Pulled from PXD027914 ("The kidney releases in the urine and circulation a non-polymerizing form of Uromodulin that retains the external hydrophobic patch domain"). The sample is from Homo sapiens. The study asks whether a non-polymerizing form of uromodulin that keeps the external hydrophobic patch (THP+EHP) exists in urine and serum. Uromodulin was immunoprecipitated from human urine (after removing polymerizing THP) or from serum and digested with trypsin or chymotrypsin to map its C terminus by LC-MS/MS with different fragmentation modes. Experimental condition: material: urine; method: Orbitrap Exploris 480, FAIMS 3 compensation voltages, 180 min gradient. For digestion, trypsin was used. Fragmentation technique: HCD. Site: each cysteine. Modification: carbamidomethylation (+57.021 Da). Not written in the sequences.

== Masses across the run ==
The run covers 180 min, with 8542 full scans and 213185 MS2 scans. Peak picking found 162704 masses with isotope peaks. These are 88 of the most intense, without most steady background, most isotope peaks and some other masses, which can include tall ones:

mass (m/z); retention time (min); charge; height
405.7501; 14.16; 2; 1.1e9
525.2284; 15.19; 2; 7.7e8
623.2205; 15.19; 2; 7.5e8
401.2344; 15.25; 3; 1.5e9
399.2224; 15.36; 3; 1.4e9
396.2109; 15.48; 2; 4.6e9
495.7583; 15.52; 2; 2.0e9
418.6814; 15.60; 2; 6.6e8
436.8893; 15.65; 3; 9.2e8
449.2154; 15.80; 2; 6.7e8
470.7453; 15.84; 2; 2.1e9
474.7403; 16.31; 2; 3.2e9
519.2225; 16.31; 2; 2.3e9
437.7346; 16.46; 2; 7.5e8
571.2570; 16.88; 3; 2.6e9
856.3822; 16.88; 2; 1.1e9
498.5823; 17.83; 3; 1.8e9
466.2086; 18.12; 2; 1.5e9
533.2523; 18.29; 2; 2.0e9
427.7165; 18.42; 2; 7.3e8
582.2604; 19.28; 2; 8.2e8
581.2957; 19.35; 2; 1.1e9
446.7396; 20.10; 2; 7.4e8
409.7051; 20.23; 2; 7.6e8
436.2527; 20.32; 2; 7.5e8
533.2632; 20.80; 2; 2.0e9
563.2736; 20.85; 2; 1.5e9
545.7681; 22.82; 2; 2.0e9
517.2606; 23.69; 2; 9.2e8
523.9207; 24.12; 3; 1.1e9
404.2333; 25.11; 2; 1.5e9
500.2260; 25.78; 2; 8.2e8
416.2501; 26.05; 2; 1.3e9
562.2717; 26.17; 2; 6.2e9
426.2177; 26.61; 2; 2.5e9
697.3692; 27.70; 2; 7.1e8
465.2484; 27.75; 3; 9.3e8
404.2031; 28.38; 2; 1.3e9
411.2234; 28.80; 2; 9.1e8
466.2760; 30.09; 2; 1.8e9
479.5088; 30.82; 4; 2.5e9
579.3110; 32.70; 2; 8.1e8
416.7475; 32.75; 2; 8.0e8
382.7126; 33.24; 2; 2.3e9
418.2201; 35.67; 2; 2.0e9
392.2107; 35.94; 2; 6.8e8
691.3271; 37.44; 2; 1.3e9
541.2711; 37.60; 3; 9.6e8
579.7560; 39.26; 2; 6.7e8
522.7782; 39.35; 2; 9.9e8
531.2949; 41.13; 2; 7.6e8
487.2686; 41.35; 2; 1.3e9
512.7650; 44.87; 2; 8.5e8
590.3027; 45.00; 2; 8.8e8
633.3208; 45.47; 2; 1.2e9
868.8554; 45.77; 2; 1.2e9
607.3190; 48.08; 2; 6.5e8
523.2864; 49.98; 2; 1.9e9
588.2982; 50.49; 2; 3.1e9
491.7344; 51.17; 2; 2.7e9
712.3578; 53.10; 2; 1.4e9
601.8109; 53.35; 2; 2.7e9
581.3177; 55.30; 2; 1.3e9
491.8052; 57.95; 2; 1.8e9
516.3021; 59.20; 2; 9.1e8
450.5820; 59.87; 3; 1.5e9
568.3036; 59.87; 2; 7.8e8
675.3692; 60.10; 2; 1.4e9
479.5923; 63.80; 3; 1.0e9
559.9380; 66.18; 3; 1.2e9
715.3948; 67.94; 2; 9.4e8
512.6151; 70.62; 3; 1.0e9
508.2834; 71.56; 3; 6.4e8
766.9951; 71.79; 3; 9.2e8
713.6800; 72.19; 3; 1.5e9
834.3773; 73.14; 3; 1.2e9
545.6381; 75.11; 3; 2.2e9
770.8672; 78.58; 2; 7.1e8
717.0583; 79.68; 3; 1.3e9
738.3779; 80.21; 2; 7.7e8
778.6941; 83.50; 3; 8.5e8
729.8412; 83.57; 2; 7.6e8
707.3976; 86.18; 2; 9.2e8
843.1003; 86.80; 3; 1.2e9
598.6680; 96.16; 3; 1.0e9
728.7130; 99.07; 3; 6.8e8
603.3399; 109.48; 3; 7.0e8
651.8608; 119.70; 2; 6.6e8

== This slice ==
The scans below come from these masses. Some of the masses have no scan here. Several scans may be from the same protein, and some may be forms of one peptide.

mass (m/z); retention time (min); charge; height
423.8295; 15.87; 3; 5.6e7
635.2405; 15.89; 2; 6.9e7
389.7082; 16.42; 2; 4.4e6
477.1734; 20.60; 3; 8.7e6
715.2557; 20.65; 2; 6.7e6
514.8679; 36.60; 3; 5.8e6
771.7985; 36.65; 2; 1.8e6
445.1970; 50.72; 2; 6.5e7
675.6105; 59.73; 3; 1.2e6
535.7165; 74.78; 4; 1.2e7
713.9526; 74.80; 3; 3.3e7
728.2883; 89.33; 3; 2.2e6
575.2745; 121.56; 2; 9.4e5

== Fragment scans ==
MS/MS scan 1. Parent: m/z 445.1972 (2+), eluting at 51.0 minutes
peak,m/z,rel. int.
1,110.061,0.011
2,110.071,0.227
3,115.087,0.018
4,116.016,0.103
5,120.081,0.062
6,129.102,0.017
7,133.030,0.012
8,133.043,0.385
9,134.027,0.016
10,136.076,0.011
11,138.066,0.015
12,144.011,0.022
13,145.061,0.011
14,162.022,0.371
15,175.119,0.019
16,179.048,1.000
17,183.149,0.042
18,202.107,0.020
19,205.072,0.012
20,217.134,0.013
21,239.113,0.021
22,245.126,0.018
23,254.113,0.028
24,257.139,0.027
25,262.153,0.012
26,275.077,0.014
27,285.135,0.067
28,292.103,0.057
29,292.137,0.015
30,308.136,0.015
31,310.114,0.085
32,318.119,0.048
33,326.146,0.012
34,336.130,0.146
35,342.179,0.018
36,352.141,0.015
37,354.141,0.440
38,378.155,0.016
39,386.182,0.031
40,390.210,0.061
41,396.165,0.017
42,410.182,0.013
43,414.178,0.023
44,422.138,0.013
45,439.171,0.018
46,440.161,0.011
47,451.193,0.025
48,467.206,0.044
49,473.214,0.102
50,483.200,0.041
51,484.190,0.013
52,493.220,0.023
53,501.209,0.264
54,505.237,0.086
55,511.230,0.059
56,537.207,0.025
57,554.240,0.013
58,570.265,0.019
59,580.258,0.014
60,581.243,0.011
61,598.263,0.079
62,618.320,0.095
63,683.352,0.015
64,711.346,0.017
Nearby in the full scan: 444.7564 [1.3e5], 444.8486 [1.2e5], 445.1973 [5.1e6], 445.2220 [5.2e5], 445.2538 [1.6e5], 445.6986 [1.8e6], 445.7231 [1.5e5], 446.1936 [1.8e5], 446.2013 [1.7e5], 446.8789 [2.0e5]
Peak annotations:
  110.07 Imm-H
  120.08 Imm-F
  133.04 Imm-C(cam)
  179.05 y1
  217.13 int(FP-28)
  239.11 int(TH)
  245.13 int(FP)
  257.14 int(HF-28)
  285.14 int(HF)
  326.15 a3
  336.13 b3-18
  354.14 b3
  386.18 int(THF)
  473.21 a4
  483.20 b4-18
  501.21 b4
  570.27 a5
  598.26 b5
  683.35 a6
  711.35 b6
Rank 1: DTHFPIC [very likely, 85%]; other [long shot, 15%]

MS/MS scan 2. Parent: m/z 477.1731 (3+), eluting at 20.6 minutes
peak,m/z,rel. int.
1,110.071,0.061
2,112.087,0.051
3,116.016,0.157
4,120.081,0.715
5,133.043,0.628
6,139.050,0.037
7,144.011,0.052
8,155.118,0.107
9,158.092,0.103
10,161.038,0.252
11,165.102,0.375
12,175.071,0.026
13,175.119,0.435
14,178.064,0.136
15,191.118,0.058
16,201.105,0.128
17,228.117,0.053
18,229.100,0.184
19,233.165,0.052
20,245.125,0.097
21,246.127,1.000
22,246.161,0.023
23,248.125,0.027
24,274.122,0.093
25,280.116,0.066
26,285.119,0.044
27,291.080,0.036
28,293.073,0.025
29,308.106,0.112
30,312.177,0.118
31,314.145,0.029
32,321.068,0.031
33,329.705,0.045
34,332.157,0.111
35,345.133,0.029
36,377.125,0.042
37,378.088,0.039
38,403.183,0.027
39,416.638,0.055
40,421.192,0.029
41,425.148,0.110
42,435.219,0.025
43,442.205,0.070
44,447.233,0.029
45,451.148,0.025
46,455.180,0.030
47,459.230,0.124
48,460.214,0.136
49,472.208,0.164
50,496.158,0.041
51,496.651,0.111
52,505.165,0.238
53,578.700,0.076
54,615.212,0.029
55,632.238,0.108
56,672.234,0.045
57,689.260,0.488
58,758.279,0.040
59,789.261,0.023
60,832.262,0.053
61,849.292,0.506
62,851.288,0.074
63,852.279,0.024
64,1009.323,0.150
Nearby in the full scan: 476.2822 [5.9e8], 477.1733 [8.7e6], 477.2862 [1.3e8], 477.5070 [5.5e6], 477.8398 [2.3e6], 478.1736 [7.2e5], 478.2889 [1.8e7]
Peak annotations:
  110.07 Imm-H
  112.09 Imm-R-17
  120.08 Imm-F
  133.04 a1
  158.09 y1-17
  175.12 y1
  246.13 a2
  274.12 b2
  293.07 int(CC-28)
  308.11 y4-17^2
  312.18 y2
  321.07 int(CC)
  345.13 y5^2
  378.09 int(CCG)
  403.18 b3-18
  416.64 y6-17^2
  421.19 b3
  425.15 y6^2
  455.18 y3-17
  472.21 y3
  496.65 y7-17^2
  505.17 y7^2
  578.70 y8^2
  615.21 y4-17
  632.24 y4
  672.23 y5-17
  689.26 y5
  832.26 y6-17
  849.29 y6
  1009.32 y7
Rank 1: CIFCCGCCHR [near certain, 99%]

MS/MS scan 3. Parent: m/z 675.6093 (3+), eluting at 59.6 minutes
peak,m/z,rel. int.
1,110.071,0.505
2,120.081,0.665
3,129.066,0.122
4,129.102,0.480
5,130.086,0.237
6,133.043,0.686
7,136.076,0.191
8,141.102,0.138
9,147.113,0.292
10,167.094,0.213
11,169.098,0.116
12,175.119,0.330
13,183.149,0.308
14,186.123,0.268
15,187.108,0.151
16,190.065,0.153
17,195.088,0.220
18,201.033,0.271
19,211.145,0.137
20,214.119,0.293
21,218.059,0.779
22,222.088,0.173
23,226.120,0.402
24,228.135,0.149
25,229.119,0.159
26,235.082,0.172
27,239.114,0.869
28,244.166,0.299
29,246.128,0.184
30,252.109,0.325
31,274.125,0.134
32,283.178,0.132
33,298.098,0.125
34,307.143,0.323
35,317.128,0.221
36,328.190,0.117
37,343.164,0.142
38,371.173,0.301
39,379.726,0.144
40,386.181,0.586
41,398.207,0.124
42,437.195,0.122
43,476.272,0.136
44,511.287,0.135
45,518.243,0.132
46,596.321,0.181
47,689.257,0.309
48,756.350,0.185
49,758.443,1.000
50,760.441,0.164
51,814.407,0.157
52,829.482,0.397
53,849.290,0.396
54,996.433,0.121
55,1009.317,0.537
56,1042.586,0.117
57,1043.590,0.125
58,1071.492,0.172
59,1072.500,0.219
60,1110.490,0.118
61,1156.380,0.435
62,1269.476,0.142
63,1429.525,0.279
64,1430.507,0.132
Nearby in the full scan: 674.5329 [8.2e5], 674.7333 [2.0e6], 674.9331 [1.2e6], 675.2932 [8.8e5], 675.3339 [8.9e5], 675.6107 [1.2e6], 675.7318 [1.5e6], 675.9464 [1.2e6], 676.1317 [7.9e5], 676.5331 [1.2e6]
Against scan 2, this peptide measures about 595.31 Da heavier. Recurring here: that scan's y1, y5, y6 and y7.
Peak annotations:
  110.07 Imm-H
  120.08 Imm-F
  133.04 Imm-C(cam)
  175.12 y1
  239.11 b2
  371.17 int(PIC)
  386.18 b3
  518.24 int(FPIC)
  596.32 b5
  689.26 y5
  756.35 b6
  849.29 y6
  1009.32 y7
  1156.38 y8
  1269.48 y9
  1429.53 y10
Rank 1: THFPICIFCCGCCHR [near certain, 99%]

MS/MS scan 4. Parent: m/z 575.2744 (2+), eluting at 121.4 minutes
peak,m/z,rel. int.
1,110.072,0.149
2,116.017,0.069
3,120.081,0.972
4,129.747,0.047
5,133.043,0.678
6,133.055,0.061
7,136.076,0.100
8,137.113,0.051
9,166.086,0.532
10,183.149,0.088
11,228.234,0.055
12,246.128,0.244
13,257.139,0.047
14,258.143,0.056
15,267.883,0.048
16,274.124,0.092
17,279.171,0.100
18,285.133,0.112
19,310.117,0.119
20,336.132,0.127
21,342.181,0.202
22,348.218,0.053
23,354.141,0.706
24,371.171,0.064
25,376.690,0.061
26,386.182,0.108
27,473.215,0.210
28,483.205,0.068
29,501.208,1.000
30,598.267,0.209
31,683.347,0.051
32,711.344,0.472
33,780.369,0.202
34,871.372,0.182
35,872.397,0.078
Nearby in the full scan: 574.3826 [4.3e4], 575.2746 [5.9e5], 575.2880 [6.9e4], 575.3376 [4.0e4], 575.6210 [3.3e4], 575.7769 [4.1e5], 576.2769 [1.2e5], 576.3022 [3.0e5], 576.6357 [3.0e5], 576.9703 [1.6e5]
Compared with scan 1, the neutral mass is about 260.15 Da heavier. Recurring here: that scan's b3, b4, b5 and b6.
Peak annotations:
  110.07 Imm-H
  120.08 Imm-F
  133.04 Imm-C(cam)
  166.09 y1
  246.13 int(IC-28)
  257.14 int(HF-28)
  274.12 int(IC)
  279.17 y2
  285.13 int(HF)
  336.13 b3-18
  354.14 b3
  371.17 int(PIC)
  386.18 int(THF)
  473.22 a4
  501.21 b4
  598.27 b5
  683.35 a6
  711.34 b6
  871.37 b7
Rank 1: DTHFPICIF [near certain, 99%]

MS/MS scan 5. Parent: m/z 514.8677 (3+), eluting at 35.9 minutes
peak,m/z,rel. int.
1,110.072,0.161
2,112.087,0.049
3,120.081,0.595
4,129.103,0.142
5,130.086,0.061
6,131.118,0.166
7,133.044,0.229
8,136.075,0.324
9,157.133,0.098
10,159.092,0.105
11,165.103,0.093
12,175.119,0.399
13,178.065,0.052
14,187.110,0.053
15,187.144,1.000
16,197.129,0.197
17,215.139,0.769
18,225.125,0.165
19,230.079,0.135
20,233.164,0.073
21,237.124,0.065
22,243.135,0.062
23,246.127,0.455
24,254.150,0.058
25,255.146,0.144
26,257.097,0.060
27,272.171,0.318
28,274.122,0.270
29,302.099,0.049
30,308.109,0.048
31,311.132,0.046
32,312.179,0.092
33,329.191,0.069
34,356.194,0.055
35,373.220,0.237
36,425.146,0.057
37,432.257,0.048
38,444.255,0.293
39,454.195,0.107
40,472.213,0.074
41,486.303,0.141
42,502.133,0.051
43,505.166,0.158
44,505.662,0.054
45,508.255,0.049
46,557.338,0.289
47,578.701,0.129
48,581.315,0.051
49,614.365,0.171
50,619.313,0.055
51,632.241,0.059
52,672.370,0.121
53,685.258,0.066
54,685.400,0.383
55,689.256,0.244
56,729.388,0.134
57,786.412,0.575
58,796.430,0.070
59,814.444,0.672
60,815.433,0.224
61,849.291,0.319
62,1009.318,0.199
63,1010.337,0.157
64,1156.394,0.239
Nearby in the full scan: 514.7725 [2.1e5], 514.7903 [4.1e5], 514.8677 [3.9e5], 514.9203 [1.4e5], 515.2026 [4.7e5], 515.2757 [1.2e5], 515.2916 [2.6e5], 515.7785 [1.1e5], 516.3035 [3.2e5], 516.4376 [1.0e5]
Relative to scan 2, the neutral mass is about 113.08 Da heavier. Recurring here: that scan's y3, y4, y5, y6, y6^2, y7, y7^2 and y8^2.
Peak annotations:
  110.07 Imm-H
  112.09 Imm-R-17
  120.08 Imm-F
  133.04 Imm-C(cam)
  175.12 y1
  246.13 a2
  274.12 b2
  308.11 y4-17^2
  312.18 y2
  425.15 y6^2
  472.21 y3
  505.17 y7^2
  578.70 y8^2
  632.24 y4
  689.26 y5
  849.29 y6
  1009.32 y7
  1156.39 y8
Rank 1: ICIFCCGCCHR [near certain, 99%]

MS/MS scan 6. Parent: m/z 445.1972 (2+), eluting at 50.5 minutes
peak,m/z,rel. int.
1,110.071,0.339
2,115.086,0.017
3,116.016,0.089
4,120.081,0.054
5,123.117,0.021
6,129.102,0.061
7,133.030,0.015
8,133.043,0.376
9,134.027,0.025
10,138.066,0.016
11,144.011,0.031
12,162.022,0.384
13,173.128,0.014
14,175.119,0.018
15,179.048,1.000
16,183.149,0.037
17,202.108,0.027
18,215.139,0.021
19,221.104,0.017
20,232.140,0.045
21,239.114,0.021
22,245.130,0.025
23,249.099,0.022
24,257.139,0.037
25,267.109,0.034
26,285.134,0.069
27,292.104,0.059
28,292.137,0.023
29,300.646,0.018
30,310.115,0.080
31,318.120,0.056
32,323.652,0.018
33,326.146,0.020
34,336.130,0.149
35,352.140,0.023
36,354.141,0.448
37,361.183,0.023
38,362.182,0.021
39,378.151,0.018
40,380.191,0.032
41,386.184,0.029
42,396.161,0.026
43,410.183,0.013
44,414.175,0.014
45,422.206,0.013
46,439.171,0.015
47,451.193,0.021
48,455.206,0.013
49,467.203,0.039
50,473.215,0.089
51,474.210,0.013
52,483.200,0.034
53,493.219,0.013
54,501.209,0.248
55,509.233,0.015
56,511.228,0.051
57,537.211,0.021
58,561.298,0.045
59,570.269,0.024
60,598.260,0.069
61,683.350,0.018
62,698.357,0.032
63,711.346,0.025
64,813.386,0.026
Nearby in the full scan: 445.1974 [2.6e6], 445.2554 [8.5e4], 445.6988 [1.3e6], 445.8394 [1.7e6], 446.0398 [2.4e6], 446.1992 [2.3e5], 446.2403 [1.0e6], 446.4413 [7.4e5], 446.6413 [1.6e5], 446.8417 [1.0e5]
Same precursor as scan 1. The peaks in common include scan 1's b3, b4, b5, b6 and y1.
Peak annotations:
  110.07 Imm-H
  120.08 Imm-F
  133.04 Imm-C(cam)
  179.05 y1
  221.10 int(TH-18)
  239.11 int(TH)
  245.13 int(FP)
  257.14 int(HF-28)
  285.13 int(HF)
  326.15 a3
  336.13 b3-18
  354.14 b3
  386.18 int(THF)
  473.22 a4
  483.20 b4-18
  501.21 b4
  570.27 a5
  598.26 b5
  683.35 a6
  711.35 b6
Rank 1: DTHFPIC [likely, 80%]; other [long shot, 20%]

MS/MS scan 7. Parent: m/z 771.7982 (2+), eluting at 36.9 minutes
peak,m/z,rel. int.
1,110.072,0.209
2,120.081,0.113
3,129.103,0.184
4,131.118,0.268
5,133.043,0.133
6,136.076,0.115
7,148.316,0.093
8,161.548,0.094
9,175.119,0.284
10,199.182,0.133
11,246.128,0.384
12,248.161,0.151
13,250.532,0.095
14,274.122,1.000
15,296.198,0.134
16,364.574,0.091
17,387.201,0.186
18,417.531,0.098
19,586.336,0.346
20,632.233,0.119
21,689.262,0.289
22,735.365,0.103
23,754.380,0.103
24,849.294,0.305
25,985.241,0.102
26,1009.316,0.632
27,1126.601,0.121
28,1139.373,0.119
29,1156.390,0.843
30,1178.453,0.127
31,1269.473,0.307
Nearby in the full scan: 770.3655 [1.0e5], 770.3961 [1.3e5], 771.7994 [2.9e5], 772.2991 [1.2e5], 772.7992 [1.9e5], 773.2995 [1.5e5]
The same neutral mass as scan 5, in a different charge state. The peaks in common include scan 5's b2, y1, y4, y5, y6, y7 and y8.
Peak annotations:
  110.07 Imm-H
  120.08 Imm-F
  133.04 Imm-C(cam)
  175.12 y1
  246.13 a2
  274.12 b2
  387.20 b3
  632.23 y4
  689.26 y5
  849.29 y6
  1009.32 y7
  1139.37 y8-17
  1156.39 y8
  1269.47 y9
Rank 1: ICIFCCGCCHR [near certain, 99%]

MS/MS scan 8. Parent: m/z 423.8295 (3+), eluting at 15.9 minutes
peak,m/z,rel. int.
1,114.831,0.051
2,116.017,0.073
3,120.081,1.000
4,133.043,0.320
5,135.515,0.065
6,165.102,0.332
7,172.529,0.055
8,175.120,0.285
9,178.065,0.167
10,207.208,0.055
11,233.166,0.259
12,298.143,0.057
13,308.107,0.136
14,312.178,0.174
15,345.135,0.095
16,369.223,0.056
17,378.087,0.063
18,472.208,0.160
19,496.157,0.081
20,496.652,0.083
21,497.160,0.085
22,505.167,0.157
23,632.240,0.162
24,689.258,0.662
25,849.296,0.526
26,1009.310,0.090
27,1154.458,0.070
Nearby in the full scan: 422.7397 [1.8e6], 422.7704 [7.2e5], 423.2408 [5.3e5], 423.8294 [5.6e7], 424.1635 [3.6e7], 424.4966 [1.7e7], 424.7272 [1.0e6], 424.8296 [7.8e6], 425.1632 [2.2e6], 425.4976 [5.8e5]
Compared with scan 2, this peptide measures about 160.03 Da lighter. The peaks in common include scan 2's y1, y2, y3, y4, y5, y5^2, y6 and y7^2.
Peak annotations:
  120.08 Imm-F
  133.04 Imm-C(cam)
  175.12 y1
  233.17 a2
  308.11 y4-17^2
  312.18 y2
  345.14 y5^2
  472.21 y3
  496.65 y7-17^2
  505.17 y7^2
  632.24 y4
  689.26 y5
  849.30 y6
Rank 1: IFCCGCCHR [near certain, 99%]

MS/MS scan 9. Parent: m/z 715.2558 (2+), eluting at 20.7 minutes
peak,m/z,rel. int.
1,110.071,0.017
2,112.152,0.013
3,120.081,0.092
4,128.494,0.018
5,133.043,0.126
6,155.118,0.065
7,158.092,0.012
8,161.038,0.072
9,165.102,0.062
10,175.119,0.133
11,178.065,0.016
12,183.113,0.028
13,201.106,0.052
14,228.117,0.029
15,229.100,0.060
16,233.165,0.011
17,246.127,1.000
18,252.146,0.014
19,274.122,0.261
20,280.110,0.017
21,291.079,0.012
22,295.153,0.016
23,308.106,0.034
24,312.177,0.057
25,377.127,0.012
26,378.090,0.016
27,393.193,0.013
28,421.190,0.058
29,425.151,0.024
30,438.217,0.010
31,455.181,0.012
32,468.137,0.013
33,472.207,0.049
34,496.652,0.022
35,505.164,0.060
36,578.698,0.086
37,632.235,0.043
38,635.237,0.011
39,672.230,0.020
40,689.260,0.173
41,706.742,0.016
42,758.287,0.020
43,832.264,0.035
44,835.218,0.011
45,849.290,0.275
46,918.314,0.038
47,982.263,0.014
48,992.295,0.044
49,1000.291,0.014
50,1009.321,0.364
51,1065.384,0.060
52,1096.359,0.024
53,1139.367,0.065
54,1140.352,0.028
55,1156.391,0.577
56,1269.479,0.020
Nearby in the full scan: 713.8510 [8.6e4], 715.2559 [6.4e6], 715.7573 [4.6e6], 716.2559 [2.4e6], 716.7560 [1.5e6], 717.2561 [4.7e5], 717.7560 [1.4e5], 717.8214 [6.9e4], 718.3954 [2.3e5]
Same neutral mass as scan 2, at another charge and at about the same time. The peaks in common include that scan's y3, y4, y5, y6, y6^2, y7, y7^2 and y8^2.
Peak annotations:
  110.07 Imm-H
  120.08 Imm-F
  133.04 a1
  158.09 y1-17
  175.12 y1
  246.13 a2
  274.12 b2
  280.11 int(FC-28)
  295.15 y2-17
  308.11 int(FC)
  312.18 y2
  378.09 int(CCG)
  393.19 a3
  421.19 b3
  425.15 y6^2
  455.18 y3-17
  468.14 int(FCC)
  472.21 y3
  496.65 y7-17^2
  505.16 y7^2
  578.70 y8^2
  632.24 y4
  635.24 y9^2
  672.23 y5-17
  689.26 y5
  706.74 p-17^2
  832.26 y6-17
  849.29 y6
  992.30 y7-17
  1009.32 y7
  1139.37 y8-17
  1156.39 y8
  1269.48 y9
Rank 1: CIFCCGCCHR [near certain, 99%]

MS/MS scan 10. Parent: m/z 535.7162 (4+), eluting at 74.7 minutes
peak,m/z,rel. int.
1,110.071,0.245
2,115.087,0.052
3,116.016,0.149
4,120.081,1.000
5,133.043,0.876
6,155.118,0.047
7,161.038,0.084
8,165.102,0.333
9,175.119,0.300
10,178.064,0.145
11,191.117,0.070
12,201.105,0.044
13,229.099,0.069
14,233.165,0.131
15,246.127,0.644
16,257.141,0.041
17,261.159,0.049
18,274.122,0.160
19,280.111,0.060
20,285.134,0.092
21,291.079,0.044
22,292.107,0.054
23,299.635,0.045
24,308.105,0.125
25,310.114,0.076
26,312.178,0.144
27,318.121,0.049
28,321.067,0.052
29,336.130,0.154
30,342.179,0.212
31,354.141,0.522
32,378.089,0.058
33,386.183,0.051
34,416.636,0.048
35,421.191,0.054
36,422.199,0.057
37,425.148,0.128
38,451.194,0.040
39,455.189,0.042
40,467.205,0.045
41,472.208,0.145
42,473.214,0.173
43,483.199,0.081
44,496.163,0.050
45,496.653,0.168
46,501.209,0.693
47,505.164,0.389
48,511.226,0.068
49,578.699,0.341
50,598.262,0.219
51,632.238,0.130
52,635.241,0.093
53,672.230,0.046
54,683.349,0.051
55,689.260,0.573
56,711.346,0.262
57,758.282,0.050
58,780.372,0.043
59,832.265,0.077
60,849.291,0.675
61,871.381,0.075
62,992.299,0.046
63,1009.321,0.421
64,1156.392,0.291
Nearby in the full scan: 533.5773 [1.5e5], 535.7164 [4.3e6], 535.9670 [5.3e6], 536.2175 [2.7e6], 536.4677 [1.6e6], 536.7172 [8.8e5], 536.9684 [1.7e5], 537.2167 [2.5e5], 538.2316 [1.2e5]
Against scan 3, the neutral mass is about 115.03 Da heavier. Recurring here: that scan's y1, y5, y6, y7 and y8. Shifted by that mass: that scan's b2 to 354.14 (b3 here), b3 to 501.21 (b4 here), b5 to 711.35 (b6 here), b6 to 871.38 (b7 here).
Peak annotations:
  110.07 Imm-H
  120.08 Imm-F
  133.04 Imm-C(cam)
  175.12 y1
  233.17 int(IF-28)
  246.13 int(IC-28)
  257.14 int(HF-28)
  261.16 int(IF)
  274.12 int(IC)
  280.11 int(FC-28)
  285.13 int(HF)
  299.64 b5^2
  308.11 int(FC)
  312.18 y2
  321.07 int(CC)
  336.13 b3-18
  354.14 b3
  378.09 int(CCG)
  386.18 int(THF)
  416.64 y6-17^2
  421.19 int(CIF)
  425.15 y6^2
  472.21 y3
  473.21 a4
  483.20 b4-18
  496.65 y7-17^2
  501.21 b4
  505.16 y7^2
  578.70 y8^2
  598.26 b5
  632.24 y4
  635.24 y9^2
  672.23 y5-17
  683.35 a6
  689.26 y5
  711.35 b6
  832.27 y6-17
  849.29 y6
  871.38 b7
  992.30 y7-17
  1009.32 y7
  1156.39 y8
Rank 1: DTHFPICIFCCGCCHR [near certain, 99%]

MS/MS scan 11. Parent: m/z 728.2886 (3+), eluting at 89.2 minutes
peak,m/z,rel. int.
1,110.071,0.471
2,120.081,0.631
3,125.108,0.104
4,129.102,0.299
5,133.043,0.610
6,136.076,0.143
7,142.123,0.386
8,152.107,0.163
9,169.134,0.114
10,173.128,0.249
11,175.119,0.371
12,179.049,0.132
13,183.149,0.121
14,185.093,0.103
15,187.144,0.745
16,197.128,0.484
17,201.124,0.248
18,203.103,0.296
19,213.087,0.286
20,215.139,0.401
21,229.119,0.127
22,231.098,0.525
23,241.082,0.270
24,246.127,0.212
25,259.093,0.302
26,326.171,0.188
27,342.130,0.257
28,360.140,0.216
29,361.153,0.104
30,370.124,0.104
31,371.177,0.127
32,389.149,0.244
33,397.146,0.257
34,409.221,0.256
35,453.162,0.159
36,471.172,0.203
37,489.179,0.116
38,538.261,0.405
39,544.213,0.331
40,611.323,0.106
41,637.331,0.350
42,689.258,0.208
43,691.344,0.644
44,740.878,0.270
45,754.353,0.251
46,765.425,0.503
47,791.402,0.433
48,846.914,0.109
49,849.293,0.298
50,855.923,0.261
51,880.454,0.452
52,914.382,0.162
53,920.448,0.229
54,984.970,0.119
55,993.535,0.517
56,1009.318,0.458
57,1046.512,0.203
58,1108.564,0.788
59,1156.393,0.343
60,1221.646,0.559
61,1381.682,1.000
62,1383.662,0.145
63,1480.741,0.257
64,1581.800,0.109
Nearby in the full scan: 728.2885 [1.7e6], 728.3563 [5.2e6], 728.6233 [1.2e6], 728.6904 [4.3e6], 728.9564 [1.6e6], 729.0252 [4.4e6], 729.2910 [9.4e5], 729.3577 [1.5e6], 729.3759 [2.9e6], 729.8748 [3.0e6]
Peak annotations:
  110.07 Imm-H
  120.08 Imm-F
  133.04 Imm-C(cam)
  175.12 y1
  397.15 b3
  544.21 b4
  689.26 y5
  754.35 b6
  849.29 y6
  914.38 b7
  1009.32 y7
  1156.39 y8
Rank 1: [+43.0058]-DTHFPICIFCCGCCHR [toss-up, 40%]; other [toss-up, 60%]

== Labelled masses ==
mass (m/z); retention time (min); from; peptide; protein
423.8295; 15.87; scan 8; IFCCGCCHR; HAMP
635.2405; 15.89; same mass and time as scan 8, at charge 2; IFCCGCCHR; HAMP
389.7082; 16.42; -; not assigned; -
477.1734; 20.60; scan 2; CIFCCGCCHR; HAMP
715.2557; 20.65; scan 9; CIFCCGCCHR; HAMP
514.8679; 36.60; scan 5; ICIFCCGCCHR; HAMP
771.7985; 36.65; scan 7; ICIFCCGCCHR; HAMP
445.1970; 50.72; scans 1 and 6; DTHFPIC; HAMP
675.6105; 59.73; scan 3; THFPICIFCCGCCHR; HAMP
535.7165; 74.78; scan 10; DTHFPICIFCCGCCHR; HAMP
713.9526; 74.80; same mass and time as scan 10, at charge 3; DTHFPICIFCCGCCHR; HAMP
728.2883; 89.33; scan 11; [+43.0058]-DTHFPICIFCCGCCHR (only a guess); HAMP, if the peptide is right
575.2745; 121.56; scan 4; DTHFPICIF; HAMP

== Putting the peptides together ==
- Scans 1, 2, 3, 4, 5, 7, 8, 9 and 10: 7 peptides of Hepcidin (HAMP, P81172). These scans cover residues 60-75 of its 84 residues. Scans 6 and 11 may belong here too.